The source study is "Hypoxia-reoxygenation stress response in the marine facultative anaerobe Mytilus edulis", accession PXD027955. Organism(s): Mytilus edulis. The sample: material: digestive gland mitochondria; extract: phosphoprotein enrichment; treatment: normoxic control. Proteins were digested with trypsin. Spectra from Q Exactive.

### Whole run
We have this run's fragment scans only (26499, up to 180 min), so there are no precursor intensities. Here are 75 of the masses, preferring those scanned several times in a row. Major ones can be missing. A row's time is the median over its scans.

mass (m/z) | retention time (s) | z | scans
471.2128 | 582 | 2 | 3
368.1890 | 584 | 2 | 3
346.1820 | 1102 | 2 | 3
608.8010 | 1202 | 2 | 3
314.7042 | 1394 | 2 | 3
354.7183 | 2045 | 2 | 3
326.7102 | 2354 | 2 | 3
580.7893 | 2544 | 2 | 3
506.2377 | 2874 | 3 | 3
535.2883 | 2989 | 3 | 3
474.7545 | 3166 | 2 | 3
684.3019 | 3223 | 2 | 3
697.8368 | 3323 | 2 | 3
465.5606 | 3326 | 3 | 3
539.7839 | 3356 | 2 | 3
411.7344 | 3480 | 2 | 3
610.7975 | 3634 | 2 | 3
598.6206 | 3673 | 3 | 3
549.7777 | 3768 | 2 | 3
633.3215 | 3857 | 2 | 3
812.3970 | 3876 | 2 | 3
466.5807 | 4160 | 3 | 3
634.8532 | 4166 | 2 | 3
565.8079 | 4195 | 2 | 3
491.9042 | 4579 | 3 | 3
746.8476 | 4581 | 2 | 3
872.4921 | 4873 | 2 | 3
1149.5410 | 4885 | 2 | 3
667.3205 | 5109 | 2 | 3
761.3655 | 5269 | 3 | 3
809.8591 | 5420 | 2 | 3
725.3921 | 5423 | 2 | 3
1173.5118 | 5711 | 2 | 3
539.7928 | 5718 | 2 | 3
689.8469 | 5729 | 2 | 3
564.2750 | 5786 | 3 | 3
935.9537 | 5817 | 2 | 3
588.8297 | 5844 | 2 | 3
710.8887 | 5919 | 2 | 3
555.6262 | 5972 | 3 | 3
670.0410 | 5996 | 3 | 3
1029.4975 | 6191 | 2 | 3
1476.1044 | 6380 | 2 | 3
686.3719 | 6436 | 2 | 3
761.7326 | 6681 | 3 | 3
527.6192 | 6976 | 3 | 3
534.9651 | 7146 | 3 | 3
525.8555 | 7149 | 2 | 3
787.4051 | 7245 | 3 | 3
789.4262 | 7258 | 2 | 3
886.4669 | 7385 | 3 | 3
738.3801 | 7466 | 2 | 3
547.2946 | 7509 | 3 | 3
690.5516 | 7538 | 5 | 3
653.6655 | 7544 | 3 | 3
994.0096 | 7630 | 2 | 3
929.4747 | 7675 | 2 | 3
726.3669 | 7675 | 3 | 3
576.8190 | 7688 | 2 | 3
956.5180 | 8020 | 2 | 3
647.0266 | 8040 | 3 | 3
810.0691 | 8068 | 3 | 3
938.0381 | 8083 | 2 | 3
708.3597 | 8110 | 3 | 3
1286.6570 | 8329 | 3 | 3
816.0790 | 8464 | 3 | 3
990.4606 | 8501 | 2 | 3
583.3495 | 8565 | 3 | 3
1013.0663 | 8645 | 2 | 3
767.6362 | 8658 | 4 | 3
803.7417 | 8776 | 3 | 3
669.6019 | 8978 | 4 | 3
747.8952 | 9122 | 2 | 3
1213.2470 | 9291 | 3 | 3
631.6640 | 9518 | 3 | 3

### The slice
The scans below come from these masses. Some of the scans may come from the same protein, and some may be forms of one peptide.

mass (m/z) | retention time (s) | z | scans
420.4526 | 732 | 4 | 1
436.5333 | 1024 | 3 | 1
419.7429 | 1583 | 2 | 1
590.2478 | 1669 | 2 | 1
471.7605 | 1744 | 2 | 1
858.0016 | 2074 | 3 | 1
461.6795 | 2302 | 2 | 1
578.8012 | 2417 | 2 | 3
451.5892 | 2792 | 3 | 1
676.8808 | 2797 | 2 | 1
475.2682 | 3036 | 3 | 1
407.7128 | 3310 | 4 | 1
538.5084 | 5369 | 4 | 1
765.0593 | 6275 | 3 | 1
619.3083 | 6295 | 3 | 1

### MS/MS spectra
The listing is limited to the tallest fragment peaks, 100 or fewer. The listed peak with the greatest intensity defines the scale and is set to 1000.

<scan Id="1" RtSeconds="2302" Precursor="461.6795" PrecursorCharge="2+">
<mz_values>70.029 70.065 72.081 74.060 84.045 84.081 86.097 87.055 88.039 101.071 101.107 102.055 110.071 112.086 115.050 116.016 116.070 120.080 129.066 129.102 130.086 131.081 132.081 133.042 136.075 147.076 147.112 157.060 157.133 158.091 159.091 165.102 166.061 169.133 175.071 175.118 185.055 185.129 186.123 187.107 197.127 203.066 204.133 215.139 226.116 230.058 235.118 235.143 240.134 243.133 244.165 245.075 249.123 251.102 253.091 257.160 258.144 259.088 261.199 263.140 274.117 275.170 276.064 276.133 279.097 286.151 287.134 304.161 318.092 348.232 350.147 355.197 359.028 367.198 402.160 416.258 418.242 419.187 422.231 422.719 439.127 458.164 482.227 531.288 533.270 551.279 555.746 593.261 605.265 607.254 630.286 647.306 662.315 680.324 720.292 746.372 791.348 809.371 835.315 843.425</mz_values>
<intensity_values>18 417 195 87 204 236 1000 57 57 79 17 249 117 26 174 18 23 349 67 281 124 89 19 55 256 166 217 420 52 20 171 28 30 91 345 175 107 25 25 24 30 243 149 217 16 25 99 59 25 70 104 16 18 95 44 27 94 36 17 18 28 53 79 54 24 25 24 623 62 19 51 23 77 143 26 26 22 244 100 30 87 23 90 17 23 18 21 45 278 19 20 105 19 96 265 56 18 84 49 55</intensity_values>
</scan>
Peaks accounted for: 175.12 (y1 +R); 304.16 (y2 +E); 419.19 (y3 +D); 605.27 (y4 +W); 720.29 (y5 +D); 835.32 (y6 +D); 203.07 (b2 +SD); 318.09 (b3 +D); 158.09 (y1-NH3); 286.15 (y2-H2O); 287.13 (y2-NH3); 402.16 (y3-NH3); 185.06 (b2-H2O); 175.07 (a2); 84.05 (immonium E-H2O); 88.04 (immonium D); 102.06 (immonium E); 112.09 (immonium R-NH3); 159.09 (immonium W)
ID: SDDWDER, probability 0.99
From: CANX (MEDL_52461, A0A8S3U3S3)

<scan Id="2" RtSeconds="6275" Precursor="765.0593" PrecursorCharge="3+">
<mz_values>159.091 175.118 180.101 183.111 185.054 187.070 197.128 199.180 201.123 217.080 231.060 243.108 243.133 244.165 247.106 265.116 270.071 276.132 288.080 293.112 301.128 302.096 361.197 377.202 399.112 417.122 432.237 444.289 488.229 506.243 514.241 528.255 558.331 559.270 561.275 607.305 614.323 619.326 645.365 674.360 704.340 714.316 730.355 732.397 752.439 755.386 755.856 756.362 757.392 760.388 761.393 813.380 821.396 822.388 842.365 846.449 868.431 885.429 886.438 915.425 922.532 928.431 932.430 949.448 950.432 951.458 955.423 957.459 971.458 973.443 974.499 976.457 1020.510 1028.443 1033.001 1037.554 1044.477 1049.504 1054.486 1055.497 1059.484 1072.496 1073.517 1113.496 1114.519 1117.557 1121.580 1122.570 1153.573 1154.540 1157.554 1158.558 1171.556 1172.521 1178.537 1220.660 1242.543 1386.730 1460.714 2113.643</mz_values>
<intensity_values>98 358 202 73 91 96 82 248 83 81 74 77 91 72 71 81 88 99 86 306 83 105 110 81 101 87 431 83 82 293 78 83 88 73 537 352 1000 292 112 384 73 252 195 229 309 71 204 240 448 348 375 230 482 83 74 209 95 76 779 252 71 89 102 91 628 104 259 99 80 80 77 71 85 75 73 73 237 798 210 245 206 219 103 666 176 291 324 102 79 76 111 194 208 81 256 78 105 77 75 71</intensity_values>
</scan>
Peaks accounted for: 377.20 (y3 +TEK); 506.24 (y4 +E); 619.33 (y5 +I); 732.40 (y6 +L); 846.45 (y7 +N); 974.50 (y8 +Q); 1121.58 (y9 +F); 1220.66 (y10 +V); 217.08 (b2 +ES); 559.27 (b5 +TQL); 973.44 (b8 +YHN); 1072.50 (b9 +V); 1171.56 (b10 +V); 1073.52 (b18(2+)); 180.10 (y3-H2O(2+)); 488.23 (y4-H2O); 842.37 (b7-NH3); 955.42 (b8-H2O); 1054.49 (b9-H2O); 1153.57 (b10-H2O); 1154.54 (b10-NH3); 885.43 (b15-NH3(2+)); 1055.50 (b9-H2O M+1)
ID: ESTQLYHNVVFQNLIETEK with an M+1 precursor, probability 0.99
From: ARHGEF7 (MEDL_40554, A0A8S3T1V7)

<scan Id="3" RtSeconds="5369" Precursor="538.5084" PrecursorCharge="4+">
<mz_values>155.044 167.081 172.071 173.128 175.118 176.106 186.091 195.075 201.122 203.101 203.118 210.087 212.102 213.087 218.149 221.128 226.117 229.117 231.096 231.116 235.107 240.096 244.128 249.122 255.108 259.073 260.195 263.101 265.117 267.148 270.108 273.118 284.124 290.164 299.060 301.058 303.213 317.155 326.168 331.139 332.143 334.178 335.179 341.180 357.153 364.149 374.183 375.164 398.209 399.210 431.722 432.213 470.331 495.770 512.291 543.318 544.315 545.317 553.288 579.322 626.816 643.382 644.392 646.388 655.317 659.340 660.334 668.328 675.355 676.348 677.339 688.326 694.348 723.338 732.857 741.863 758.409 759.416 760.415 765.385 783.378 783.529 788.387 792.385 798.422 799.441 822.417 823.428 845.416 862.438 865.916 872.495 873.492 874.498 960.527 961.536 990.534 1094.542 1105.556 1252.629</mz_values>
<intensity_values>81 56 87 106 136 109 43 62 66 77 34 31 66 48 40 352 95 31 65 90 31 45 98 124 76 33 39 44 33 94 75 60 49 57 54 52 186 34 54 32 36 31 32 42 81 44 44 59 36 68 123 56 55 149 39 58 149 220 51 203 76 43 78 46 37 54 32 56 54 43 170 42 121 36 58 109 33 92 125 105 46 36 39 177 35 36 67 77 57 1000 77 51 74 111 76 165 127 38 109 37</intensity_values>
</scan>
Peaks accounted for: 175.12 (y1 +R); 303.21 (y2 +K); 579.32 (y4 +FE); 290.16 (y4(2+)); 694.35 (y5 +D); 765.39 (y6 +A); 862.44 (y7 +P); 431.72 (y7(2+)); 990.53 (y8 +K); 495.77 (y8(2+)); 1105.56 (y9 +D); 553.29 (y9(2+)); 1252.63 (y10 +F); 626.82 (y10(2+)); 677.34 (y11(2+) +T); 741.86 (y12(2+) +E); 792.39 (y13(2+) +T); 865.92 (y14(2+) +F); 172.07 (b2 +GN); 273.12 (b3 +T); 845.42 (y7-NH3); 732.86 (y12-H2O(2+)); 783.38 (y13-H2O(2+)); 155.04 (b2-NH3); 255.11 (b3-H2O); 203.10 (internal TE-CO); 213.09 (internal TE-H2O); 221.13 (internal TF-CO); 231.10 (internal TE); 235.11 (internal FD-CO); 244.13 (internal DK); 249.12 (internal TF); 263.10 (internal FD); 284.12 (internal PAD); 332.14 (internal TET); 341.18 (internal DKP); 364.15 (internal TFD); 688.33 (internal PADFEK)
ID: GNTFFTETFDKPADFEKR with an M+1 precursor, probability 0.99
From: CANX (MEDL_52461, A0A8S3U3S3)

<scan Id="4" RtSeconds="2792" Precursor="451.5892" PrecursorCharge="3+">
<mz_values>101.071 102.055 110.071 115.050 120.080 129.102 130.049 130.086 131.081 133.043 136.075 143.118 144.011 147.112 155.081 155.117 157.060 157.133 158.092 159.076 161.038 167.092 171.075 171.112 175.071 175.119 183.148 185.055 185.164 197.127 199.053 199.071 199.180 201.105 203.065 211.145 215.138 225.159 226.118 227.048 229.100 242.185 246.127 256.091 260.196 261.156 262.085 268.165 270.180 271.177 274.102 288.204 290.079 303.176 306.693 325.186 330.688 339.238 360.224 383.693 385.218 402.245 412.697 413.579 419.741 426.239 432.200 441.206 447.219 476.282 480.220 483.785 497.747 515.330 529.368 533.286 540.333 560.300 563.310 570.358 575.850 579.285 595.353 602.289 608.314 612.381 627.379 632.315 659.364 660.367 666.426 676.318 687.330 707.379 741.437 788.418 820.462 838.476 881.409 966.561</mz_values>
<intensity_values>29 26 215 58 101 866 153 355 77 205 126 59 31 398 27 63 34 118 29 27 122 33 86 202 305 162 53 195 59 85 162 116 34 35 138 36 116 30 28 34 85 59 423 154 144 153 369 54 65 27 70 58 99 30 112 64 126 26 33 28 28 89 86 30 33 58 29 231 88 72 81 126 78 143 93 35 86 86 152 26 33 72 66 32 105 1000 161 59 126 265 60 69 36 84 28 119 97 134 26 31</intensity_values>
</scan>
Peaks accounted for: 147.11 (y1 +K); 260.20 (y2 +L); 529.37 (y5 +GLV); 666.43 (y6 +H); 838.48 (y8 +GD); 419.74 (y8(2+)); 966.56 (y9 +K); 483.79 (y9(2+)); 540.33 (y10(2+) +L); 575.85 (y11(2+) +A); 203.07 (b2 +DS); 274.10 (b3 +A); 687.33 (b7); 412.70 (b8(2+) +H); 881.41 (b9 +G); 441.21 (b9(2+)); 497.75 (b10(2+) +L); 129.10 (y1-H2O); 130.09 (y1-NH3); 242.19 (y2-H2O); 820.46 (y8-H2O); 185.06 (b2-H2O); 256.09 (b3-H2O); 432.20 (b9-H2O(2+)); 175.07 (a2); 270.18 (internal GLV); 110.07 (immonium H)
ID: DSALKGDHGLVLK, probability 0.99
From: CANX (MEDL_52461, A0A8S3U3S3)

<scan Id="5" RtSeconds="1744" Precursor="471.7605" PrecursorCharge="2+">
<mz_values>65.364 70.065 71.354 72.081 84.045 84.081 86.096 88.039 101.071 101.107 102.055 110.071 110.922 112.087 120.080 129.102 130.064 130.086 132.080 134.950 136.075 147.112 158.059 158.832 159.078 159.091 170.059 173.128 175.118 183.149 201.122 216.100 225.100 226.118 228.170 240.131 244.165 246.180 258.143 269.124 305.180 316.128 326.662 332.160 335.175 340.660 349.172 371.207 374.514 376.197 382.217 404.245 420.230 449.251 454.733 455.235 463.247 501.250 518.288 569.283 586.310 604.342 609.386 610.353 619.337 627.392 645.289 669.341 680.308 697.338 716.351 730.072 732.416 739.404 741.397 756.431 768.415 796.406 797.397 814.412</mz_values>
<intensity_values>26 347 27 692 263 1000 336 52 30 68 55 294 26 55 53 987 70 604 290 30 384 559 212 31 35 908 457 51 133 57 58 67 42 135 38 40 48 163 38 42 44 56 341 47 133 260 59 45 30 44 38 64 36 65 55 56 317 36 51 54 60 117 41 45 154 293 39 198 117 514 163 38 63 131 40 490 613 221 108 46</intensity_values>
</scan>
Peaks accounted for: 147.11 (y1 +K); 246.18 (y2 +V); 627.39 (y5 +RPQ); 756.43 (y6 +E); 316.13 (b2 +WE); 569.28 (b4 +RP); 697.34 (b5 +Q); 349.17 (b5(2+)); 796.41 (b6 +V); 129.10 (y1-H2O); 130.09 (y1-NH3); 228.17 (y2-H2O); 739.40 (y6-NH3); 680.31 (b5-NH3); 340.66 (b5-NH3(2+)); 669.34 (a5); 768.42 (a6); 463.25 (precursor-NH3(2+)); 226.12 (internal PQ); 382.22 (internal RPQ); 70.07 (immonium P); 72.08 (immonium V); 84.05 (immonium E-H2O); 84.08 (immonium K-NH3); 101.07 (immonium Q); 101.11 (immonium K); 102.06 (immonium E); 112.09 (immonium R-NH3); 159.09 (immonium W)
ID: WERPQVK, probability 0.90
From: CANX (MEDL_52461, A0A8S3U3S3)

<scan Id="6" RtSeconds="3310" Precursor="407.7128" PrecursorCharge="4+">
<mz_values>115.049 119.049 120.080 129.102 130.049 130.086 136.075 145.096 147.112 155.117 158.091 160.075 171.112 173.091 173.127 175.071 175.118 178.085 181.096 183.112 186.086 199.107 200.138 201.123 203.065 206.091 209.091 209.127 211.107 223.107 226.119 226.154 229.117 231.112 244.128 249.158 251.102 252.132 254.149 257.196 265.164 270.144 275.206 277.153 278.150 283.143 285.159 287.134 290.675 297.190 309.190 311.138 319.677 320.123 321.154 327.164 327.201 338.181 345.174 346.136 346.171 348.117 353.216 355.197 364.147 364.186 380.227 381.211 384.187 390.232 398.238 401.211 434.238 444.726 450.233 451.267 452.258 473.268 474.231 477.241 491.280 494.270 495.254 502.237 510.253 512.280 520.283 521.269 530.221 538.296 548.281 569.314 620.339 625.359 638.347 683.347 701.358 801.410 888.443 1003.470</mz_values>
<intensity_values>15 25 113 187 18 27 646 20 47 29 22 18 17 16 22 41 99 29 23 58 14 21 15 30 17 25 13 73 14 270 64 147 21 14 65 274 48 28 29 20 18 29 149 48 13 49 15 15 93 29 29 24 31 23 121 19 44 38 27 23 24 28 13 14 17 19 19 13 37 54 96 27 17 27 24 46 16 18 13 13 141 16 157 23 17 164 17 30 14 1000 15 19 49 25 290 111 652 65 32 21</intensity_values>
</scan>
Peaks accounted for: 147.11 (y1 +K); 275.21 (y2 +K); 390.23 (y3 +D); 491.28 (y4 +T); 638.35 (y5 +F); 319.68 (y5(2+)); 801.41 (y6 +Y); 401.21 (y6(2+)); 888.44 (y7 +S); 444.73 (y7(2+)); 1003.47 (y8 +D); 502.24 (y8(2+)); 226.15 (b2 +KP); 327.20 (b3 +T); 398.24 (b4 +A); 512.28 (b5 +N); 625.36 (b6 +L); 129.10 (y1-H2O); 130.09 (y1-NH3); 257.20 (y2-H2O); 473.27 (y4-H2O); 620.34 (y5-H2O); 209.13 (b2-NH3); 309.19 (b3-H2O); 380.23 (b4-H2O); 381.21 (b4-NH3); 494.27 (b5-H2O); 495.25 (b5-NH3); 252.13 (internal PTA-H2O); 270.14 (internal PTA); 287.13 (internal TAN); 327.16 (internal TDK-H2O); 345.17 (internal TDK); 346.14 (internal FTD-H2O); 364.15 (internal FTD); 384.19 (internal PTAN); 120.08 (immonium F); 136.08 (immonium Y)
ID: KPTANLDSYFTDKK, probability 0.99
From: CANX (MEDL_52461, A0A8S3U3S3)

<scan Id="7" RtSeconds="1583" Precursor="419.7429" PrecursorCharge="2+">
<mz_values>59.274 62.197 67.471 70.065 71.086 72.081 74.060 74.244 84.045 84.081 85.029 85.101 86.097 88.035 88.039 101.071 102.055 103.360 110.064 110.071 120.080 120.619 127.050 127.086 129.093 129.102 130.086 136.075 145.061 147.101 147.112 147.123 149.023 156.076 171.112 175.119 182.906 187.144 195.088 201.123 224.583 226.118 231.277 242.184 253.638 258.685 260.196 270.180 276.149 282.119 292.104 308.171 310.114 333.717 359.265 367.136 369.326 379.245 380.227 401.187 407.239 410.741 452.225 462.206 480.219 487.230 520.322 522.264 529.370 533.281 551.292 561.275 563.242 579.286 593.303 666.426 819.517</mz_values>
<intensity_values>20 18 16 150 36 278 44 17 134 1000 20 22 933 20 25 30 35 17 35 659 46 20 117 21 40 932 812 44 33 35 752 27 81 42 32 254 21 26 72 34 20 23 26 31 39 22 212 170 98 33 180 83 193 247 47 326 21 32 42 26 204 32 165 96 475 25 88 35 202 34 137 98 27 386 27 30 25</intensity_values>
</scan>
Against scan 4, this peptide measures about 514.27 Da lighter. Shared peaks include that scan's y1, y2, y5 and y6. Shifted by that mass: that scan's b9 to 367.14 (b4 here).
Peaks accounted for: 147.11 (y1 +K); 260.20 (y2 +L); 359.27 (y3 +V); 529.37 (y5 +GL); 666.43 (y6 +H); 333.72 (y6(2+)); 310.11 (b3 +GDH); 367.14 (b4 +G); 480.22 (b5 +L); 579.29 (b6 +V); 129.10 (y1-H2O); 130.09 (y1-NH3); 242.18 (y2-H2O); 292.10 (b3-H2O); 462.21 (b5-H2O); 561.28 (b6-H2O); 145.06 (a2); 282.12 (a3); 452.23 (a5); 551.29 (a6); 410.74 (precursor-H2O(2+)); 171.11 (internal GL); 195.09 (internal HG); 270.18 (internal GLV); 308.17 (internal HGL); 407.24 (internal HGLV); 72.08 (immonium V); 84.08 (immonium K-NH3); 86.10 (immonium L/I); 88.04 (immonium D); 110.07 (immonium H)
ID: GDHGLVLK, probability 0.99
From: CANX (MEDL_52461, A0A8S3U3S3)

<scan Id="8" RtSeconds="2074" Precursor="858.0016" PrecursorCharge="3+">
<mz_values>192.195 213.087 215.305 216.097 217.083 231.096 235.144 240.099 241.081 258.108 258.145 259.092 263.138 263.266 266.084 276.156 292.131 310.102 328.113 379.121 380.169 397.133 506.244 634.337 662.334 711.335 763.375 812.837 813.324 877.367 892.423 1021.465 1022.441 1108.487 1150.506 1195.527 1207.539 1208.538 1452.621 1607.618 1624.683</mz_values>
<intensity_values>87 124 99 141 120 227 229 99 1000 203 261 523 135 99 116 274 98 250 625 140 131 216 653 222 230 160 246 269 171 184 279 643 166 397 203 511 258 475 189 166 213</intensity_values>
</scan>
Peaks accounted for: 276.16 (y2 +EK); 506.24 (y4 +TE); 634.34 (y5 +K); 763.38 (y6 +E); 892.42 (y7 +E); 1021.47 (y8 +E); 1150.51 (y9 +E); 1207.54 (y10 +G); 259.09 (b2 +EE); 258.15 (y2-H2O); 241.08 (b2-H2O); 328.11 (b3-H2O); 231.10 (a2); 216.10 (internal SQ); 217.08 (internal ES); 240.10 (internal QE-H2O); 258.11 (internal QE); 1208.54 (y10 M+1)
ID: EESSQEEEGDDEGEEEEKTEEK with an M+1 precursor, probability 0.90
From: CANX (MEDL_52461, A0A8S3U3S3)

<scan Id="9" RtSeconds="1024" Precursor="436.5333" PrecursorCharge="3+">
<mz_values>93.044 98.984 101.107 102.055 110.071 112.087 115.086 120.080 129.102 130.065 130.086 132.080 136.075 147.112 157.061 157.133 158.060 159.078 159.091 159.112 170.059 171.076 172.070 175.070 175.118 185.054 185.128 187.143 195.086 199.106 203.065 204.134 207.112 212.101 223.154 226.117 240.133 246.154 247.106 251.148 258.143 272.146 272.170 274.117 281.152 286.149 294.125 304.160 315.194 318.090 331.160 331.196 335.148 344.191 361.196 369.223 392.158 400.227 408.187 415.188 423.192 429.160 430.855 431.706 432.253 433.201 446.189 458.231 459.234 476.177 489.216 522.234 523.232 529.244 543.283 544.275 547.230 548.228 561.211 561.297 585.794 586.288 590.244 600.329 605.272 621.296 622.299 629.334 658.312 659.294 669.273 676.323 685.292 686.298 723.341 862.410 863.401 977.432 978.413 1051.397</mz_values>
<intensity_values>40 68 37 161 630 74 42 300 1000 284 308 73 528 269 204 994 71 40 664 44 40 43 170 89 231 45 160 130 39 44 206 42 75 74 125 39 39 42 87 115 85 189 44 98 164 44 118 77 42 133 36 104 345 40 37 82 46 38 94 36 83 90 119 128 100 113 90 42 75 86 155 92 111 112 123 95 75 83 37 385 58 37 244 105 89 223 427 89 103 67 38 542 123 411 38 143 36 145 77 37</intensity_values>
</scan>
Peaks accounted for: 147.11 (y1 +K); 432.25 (y3 +RE); 561.30 (y4 +E); 281.15 (y4(2+)); 676.32 (y5 +D); 862.41 (y6 +W); 431.71 (y6(2+)); 977.43 (y7 +D); 489.22 (y7(2+)); 590.24 (y9(2+) +SD); 331.16 (b3 +KSD); 446.19 (b4 +D); 129.10 (y1-H2O); 130.09 (y1-NH3); 258.14 (y2-H2O); 543.28 (y4-H2O); 544.28 (y4-NH3); 272.15 (y4-H2O(2+)); 658.31 (y5-H2O); 659.29 (y5-NH3); 423.19 (y6-NH3(2+)); 199.11 (b2-NH3); 429.16 (b4-NH3); 101.11 (a1); 430.86 (precursor-NH3(3+)); 318.09 (internal SDD); 415.19 (internal ERE); 102.06 (immonium E); 112.09 (immonium R-NH3); 159.09 (immonium W)
ID: KSDDWDEREK, probability 0.99
From: CANX (MEDL_52461, A0A8S3U3S3)

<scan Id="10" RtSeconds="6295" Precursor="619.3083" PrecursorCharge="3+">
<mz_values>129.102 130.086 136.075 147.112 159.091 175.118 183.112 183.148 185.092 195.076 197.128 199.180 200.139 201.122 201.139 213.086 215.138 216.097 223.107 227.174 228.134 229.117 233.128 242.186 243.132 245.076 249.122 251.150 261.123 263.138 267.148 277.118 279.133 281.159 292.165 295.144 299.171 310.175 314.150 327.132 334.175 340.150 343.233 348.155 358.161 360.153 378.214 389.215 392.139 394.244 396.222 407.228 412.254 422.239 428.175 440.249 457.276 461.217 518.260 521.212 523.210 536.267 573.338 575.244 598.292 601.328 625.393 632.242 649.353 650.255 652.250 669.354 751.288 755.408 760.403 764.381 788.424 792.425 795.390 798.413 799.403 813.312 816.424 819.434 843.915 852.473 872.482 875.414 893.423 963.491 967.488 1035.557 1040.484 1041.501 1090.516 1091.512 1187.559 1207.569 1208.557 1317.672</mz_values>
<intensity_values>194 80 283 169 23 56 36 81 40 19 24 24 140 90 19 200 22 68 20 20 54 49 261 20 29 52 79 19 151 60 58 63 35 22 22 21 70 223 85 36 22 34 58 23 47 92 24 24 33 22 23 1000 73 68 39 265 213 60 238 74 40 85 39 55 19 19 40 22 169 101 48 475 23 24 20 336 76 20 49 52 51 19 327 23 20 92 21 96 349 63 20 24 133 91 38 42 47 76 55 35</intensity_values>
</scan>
Peaks accounted for: 147.11 (y1 +K); 310.18 (y2 +Y); 407.23 (y3 +P); 536.27 (y4 +E); 649.35 (y5 +L); 764.38 (y6 +D); 893.42 (y7 +E); 1040.48 (y8 +F); 1187.56 (y9 +F); 242.19 (b2 +KI); 343.23 (b3 +T); 457.28 (b4 +N); 669.35 (b6 +PD); 816.42 (b7 +F); 963.49 (b8 +F); 1207.57 (b10 +ED); 129.10 (y1-H2O); 130.09 (y1-NH3); 292.17 (y2-H2O); 389.22 (y3-H2O); 518.26 (y4-H2O); 875.41 (y7-H2O); 440.25 (b4-NH3); 798.41 (b7-H2O); 799.40 (b7-NH3); 788.42 (a7); 185.09 (internal PD-CO); 197.13 (internal IT-H2O); 201.12 (internal DL-CO); 213.09 (internal PD); 215.14 (internal IT); 216.10 (internal TN); 229.12 (internal DL); 233.13 (internal PY-CO); 243.13 (internal LE); 245.08 (internal ED); 249.12 (internal FE-CO); 261.12 (internal PY); 267.15 (internal FF-CO); 277.12 (internal FE); 295.14 (internal FF); 327.13 (internal NPD); 340.15 (internal EDL-H2O); 358.16 (internal EDL); 360.15 (internal PDF); 428.18 (internal TNPD); 751.29 (internal PDFFED); 136.08 (immonium Y)
ID: KITNPDFFEDLEPYK, probability 0.99
From: CANX (MEDL_52461, A0A8S3U3S3)

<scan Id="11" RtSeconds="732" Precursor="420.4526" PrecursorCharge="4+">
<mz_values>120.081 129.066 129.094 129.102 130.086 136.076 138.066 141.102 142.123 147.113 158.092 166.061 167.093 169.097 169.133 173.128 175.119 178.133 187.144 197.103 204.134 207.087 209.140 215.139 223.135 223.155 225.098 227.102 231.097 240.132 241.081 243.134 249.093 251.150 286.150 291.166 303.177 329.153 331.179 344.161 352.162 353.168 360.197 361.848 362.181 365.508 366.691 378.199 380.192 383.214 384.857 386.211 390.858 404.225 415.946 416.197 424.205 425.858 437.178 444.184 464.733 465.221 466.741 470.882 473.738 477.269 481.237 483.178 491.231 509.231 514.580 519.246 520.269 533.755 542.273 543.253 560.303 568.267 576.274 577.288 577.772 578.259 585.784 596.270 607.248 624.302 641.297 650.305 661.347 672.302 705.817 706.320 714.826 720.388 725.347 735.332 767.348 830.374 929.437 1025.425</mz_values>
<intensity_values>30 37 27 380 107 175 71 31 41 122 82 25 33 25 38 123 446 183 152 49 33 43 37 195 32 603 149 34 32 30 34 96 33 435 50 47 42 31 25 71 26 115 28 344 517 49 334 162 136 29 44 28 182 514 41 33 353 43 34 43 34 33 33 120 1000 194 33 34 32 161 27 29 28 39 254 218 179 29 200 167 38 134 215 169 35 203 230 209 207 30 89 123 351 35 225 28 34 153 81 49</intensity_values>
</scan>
Peaks accounted for: 175.12 (y1 +R); 303.18 (y2 +Q); 404.23 (y3 +T); 576.27 (y5 +GD); 366.69 (y6(2+) +R); 424.21 (y7(2+) +D); 473.74 (y8(2+) +V); 542.27 (y9(2+) +H); 361.85 (y9(3+)); 585.78 (y10(2+) +S); 390.86 (y10(3+)); 650.31 (y11(2+) +E); 714.83 (y12(2+) +E); 514.58 (y13(3+) +I); 251.15 (b2 +HI); 380.19 (b3 +E); 509.23 (b4 +E); 596.27 (b5 +S); 425.86 (b11(3+)); 158.09 (y1-NH3); 286.15 (y2-NH3); 386.21 (y3-H2O); 830.37 (y7-NH3); 929.44 (y8-NH3); 464.73 (y8-H2O(2+)); 465.22 (y8-NH3(2+)); 533.76 (y9-NH3(2+)); 641.30 (y11-H2O(2+)); 705.82 (y12-H2O(2+)); 706.32 (y12-NH3(2+)); 362.18 (b3-H2O); 578.26 (b5-H2O); 223.16 (a2); 481.24 (a4); 415.95 (precursor-H2O(4+)); 416.20 (precursor-NH3(4+)); 197.10 (internal SH-CO); 207.09 (internal SH-H2O); 215.14 (internal IE-CO); 225.10 (internal SH); 243.13 (internal IE); 352.16 (internal HVD); 444.18 (internal DRGD)
ID: HIEESHVDRGDTQR, probability 0.99
From: ARHGEF7 (MEDL_40554, A0A8S3T1V7)

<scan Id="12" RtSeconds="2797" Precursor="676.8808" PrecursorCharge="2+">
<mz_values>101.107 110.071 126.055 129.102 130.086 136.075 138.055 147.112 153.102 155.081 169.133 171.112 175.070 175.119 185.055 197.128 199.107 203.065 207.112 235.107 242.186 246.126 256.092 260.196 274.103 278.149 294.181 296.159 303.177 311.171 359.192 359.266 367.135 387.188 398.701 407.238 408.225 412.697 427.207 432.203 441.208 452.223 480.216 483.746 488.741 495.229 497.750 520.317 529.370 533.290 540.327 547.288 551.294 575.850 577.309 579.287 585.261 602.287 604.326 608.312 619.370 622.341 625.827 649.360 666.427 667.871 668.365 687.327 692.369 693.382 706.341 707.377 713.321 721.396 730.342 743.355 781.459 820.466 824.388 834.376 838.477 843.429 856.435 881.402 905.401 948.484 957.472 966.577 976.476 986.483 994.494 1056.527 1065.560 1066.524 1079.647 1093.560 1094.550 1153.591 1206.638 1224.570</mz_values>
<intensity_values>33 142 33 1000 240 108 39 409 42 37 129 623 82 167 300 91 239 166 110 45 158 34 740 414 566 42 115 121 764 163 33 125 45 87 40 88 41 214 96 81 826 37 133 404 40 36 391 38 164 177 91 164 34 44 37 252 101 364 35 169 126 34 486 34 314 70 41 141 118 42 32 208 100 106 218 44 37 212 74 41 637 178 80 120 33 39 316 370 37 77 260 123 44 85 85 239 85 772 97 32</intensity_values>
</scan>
The same neutral mass as scan 4, in a different charge state and at about the same time. Shared peaks include scan 4's y1, y2, y5, y6, y8, y9, y10(2+) and y11(2+).
Peaks accounted for: 147.11 (y1 +K); 260.20 (y2 +L); 359.27 (y3 +V); 529.37 (y5 +GL); 666.43 (y6 +H); 781.46 (y7 +D); 838.48 (y8 +G); 966.58 (y9 +K); 1079.65 (y10 +L); 540.33 (y10(2+)); 575.85 (y11(2+) +A); 619.37 (y12(2+) +S); 203.07 (b2 +DS); 274.10 (b3 +A); 387.19 (b4 +L); 687.33 (b7 +KGD); 824.39 (b8 +H); 412.70 (b8(2+)); 881.40 (b9 +G); 441.21 (b9(2+)); 994.49 (b10 +L); 497.75 (b10(2+)); 1093.56 (b11 +V); 547.29 (b11(2+)); 1206.64 (b12 +L); 129.10 (y1-H2O); 130.09 (y1-NH3); 242.19 (y2-H2O); 820.47 (y8-H2O); 185.06 (b2-H2O); 256.09 (b3-H2O); 432.20 (b9-H2O(2+)); 976.48 (b10-H2O); 488.74 (b10-H2O(2+)); 175.07 (a2); 359.19 (a4); 1065.56 (a11); 667.87 (precursor-H2O(2+)); 668.37 (precursor-NH3(2+)); 171.11 (internal GL); 367.14 (internal GDHG); 407.24 (internal HGLV); 101.11 (immonium K); 110.07 (immonium H)
ID: DSALKGDHGLVLK, probability 0.99
From: CANX (MEDL_52461, A0A8S3U3S3)

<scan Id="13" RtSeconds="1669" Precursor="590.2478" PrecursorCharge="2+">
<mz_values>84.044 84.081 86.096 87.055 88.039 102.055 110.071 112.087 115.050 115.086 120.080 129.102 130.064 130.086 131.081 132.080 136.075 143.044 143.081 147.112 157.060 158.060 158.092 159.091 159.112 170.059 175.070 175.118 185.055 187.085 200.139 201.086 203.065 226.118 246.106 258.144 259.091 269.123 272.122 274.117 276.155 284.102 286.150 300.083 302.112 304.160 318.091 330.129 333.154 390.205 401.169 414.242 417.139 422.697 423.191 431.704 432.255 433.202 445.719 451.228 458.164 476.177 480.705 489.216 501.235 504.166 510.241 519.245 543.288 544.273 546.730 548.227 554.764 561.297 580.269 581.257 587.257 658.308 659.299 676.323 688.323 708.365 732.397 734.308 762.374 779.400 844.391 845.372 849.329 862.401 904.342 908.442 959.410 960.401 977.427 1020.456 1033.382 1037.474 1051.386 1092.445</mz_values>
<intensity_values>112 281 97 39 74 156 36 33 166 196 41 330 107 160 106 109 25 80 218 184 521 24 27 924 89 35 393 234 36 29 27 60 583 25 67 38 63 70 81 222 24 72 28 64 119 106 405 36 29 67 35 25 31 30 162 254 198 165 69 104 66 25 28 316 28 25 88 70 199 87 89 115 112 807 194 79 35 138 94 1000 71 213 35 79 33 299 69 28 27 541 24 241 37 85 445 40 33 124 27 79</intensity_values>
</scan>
Relative to scan 9, the neutral mass is about 128.10 Da lighter. The peaks in common include that scan's y1, y3, y4, y5, y6, y6(2+), y7 and y7(2+). Shifted by that mass: that scan's b3 to 203.07 (b2 here), b4 to 318.09 (b3 here).
Peaks accounted for: 147.11 (y1 +K); 276.16 (y2 +E); 432.26 (y3 +R); 561.30 (y4 +E); 676.32 (y5 +D); 862.40 (y6 +W); 431.70 (y6(2+)); 977.43 (y7 +D); 489.22 (y7(2+)); 1092.45 (y8 +D); 546.73 (y8(2+)); 203.07 (b2 +SD); 318.09 (b3 +D); 504.17 (b4 +W); 904.34 (b7 +DER); 1033.38 (b8 +E); 129.10 (y1-H2O); 130.09 (y1-NH3); 258.14 (y2-H2O); 414.24 (y3-H2O); 543.29 (y4-H2O); 544.27 (y4-NH3); 658.31 (y5-H2O); 659.30 (y5-NH3); 844.39 (y6-H2O); 845.37 (y6-NH3); 422.70 (y6-H2O(2+)); 423.19 (y6-NH3(2+)); 959.41 (y7-H2O); 960.40 (y7-NH3); 480.71 (y7-NH3(2+)); 185.06 (b2-H2O); 300.08 (b3-H2O); 175.07 (a2); 476.18 (a4); 274.12 (internal DW-CO); 286.15 (internal ER); 302.11 (internal DW); 417.14 (internal DDW); 587.26 (internal WDER); 84.04 (immonium E-H2O); 84.08 (immonium K-NH3); 88.04 (immonium D); 102.06 (immonium E); 112.09 (immonium R-NH3); 159.09 (immonium W)
ID: SDDWDEREK, probability 0.99
From: CANX (MEDL_52461, A0A8S3U3S3)

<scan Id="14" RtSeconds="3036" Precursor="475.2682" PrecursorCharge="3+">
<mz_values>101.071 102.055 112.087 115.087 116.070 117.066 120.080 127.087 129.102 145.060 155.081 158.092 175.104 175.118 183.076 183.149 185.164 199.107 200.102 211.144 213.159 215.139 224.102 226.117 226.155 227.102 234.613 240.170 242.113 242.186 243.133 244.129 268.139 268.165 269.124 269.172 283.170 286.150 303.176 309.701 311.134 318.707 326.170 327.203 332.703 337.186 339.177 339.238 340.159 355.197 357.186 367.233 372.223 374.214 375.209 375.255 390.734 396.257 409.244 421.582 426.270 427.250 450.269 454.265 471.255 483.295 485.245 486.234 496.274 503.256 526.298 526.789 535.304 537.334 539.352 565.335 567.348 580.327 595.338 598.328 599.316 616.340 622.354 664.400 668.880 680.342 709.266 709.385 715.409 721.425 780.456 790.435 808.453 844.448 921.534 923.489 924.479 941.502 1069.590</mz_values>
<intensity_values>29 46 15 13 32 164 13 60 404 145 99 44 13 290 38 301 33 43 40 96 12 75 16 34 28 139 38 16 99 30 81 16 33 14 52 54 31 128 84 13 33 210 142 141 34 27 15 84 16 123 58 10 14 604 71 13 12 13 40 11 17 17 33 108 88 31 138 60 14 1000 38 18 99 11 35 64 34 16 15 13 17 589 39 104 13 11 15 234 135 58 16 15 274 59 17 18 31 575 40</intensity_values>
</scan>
Peaks accounted for: 175.12 (y1 +R); 303.18 (y2 +Q); 374.21 (y3 +A); 503.26 (y4 +E); 616.34 (y5 +L); 715.41 (y6 +V); 844.45 (y7 +E); 941.50 (y8 +P); 471.26 (y8(2+)); 1069.59 (y9 +K); 535.30 (y9(2+)); 427.25 (y11(3+) +PI); 668.88 (y12(2+) +G); 145.06 (b2 +SG); 242.11 (b3 +P); 355.20 (b4 +I); 483.30 (b5 +K); 709.39 (b7 +PE); 808.45 (b8 +V); 921.53 (b9 +L); 158.09 (y1-NH3); 286.15 (y2-NH3); 357.19 (y3-NH3); 485.25 (y4-H2O); 486.23 (y4-NH3); 598.33 (y5-H2O); 599.32 (y5-NH3); 923.49 (y8-H2O); 924.48 (y8-NH3); 526.30 (y9-H2O(2+)); 526.79 (y9-NH3(2+)); 224.10 (b3-H2O); 337.19 (b4-H2O); 117.07 (a2); 327.20 (a4); 780.46 (a8); 127.09 (internal GP-CO); 155.08 (internal GP); 183.15 (internal PI-CO); 185.16 (internal VL-CO); 199.11 (internal PE-CO); 200.10 (internal AQ); 211.14 (internal PI); 213.16 (internal VL); 215.14 (internal LE-CO); 226.16 (internal KP); 227.10 (internal PE); 242.19 (internal IK); 243.13 (internal LE); 268.17 (internal GPI); 326.17 (internal PEV); 339.24 (internal PIK); 396.26 (internal GPIK); 454.27 (internal KPEV); 565.34 (internal PIKPE); 664.40 (internal PIKPEV); 101.07 (immonium Q); 102.06 (immonium E); 112.09 (immonium R-NH3)
ID: SGPIKPEVLEAQR, probability 0.99
From: CANX (MEDL_52461, A0A8S3U3S3)

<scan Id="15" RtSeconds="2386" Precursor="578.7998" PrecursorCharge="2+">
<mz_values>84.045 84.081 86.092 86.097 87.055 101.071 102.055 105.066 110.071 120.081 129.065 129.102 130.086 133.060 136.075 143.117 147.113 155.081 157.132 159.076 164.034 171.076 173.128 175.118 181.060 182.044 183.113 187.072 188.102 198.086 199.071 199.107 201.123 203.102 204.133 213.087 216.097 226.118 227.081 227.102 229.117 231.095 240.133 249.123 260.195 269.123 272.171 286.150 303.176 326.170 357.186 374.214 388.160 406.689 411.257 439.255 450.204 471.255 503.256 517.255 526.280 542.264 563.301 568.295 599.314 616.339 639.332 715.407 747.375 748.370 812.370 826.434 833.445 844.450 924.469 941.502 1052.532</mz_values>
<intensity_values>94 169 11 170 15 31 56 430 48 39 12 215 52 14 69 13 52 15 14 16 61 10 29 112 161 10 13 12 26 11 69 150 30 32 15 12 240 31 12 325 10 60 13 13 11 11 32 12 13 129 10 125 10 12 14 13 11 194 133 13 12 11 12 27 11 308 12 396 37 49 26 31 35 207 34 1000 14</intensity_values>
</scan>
Peaks accounted for: 175.12 (y1 +R); 303.18 (y2 +Q); 374.21 (y3 +A); 503.26 (y4 +E); 616.34 (y5 +L); 715.41 (y6 +V); 844.45 (y7 +E); 941.50 (y8 +P); 471.26 (y8(2+)); 216.10 (b2 +SQ); 286.15 (y2-NH3); 357.19 (y3-NH3); 599.31 (y5-NH3); 826.43 (y7-H2O); 924.47 (y8-NH3); 1052.53 (y9-NH3); 526.28 (y9-H2O(2+)); 198.09 (b2-H2O); 199.07 (b2-NH3); 188.10 (a2); 199.11 (internal PE-CO); 201.12 (internal EV-CO); 226.12 (internal QP); 227.10 (internal PE); 229.12 (internal EV); 326.17 (internal PEV); 439.26 (internal PEVL); 568.30 (internal PEVLE); 639.33 (internal PEVLEA); 84.05 (immonium E-H2O); 86.10 (immonium L/I); 101.07 (immonium Q); 102.06 (immonium E)
ID: SQPEVLEAQR, probability 0.99
From: a variant or close relative of CANX (MEDL_52461, A0A8S3U3S3)

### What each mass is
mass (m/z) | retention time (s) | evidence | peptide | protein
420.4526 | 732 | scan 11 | HIEESHVDRGDTQR | ARHGEF7 (A0A8S3T1V7)
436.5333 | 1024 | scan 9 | KSDDWDEREK | CANX (A0A8S3U3S3)
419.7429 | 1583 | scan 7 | GDHGLVLK | CANX (A0A8S3U3S3)
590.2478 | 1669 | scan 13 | SDDWDEREK | CANX (A0A8S3U3S3)
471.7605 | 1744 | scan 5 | WERPQVK | CANX (A0A8S3U3S3)
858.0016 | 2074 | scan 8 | EESSQEEEGDDEGEEEEKTEEK with an M+1 precursor | CANX (A0A8S3U3S3)
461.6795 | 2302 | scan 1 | SDDWDER | CANX (A0A8S3U3S3)
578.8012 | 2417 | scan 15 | SQPEVLEAQR | a variant or close relative of CANX (A0A8S3U3S3)
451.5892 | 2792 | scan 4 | DSALKGDHGLVLK | CANX (A0A8S3U3S3)
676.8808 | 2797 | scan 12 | DSALKGDHGLVLK | CANX (A0A8S3U3S3)
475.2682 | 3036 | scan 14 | SGPIKPEVLEAQR | CANX (A0A8S3U3S3)
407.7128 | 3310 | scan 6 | KPTANLDSYFTDKK | CANX (A0A8S3U3S3)
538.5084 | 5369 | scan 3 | GNTFFTETFDKPADFEKR with an M+1 precursor | CANX (A0A8S3U3S3)
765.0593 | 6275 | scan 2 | ESTQLYHNVVFQNLIETEK with an M+1 precursor | ARHGEF7 (A0A8S3T1V7)
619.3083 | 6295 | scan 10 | KITNPDFFEDLEPYK | CANX (A0A8S3U3S3)

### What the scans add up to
- Scans 1, 3, 4, 5, 6, 7, 8, 9, 10, 12, 13, 14 and 15: 12 peptides of CANX (MEDL_52461, A0A8S3U3S3) or of its close relatives.
- Scans 2 and 11: 2 peptides of ARHGEF7 (MEDL_40554, A0A8S3T1V7). These scans cover residues 219-237 and 375-388 of its 768 residues.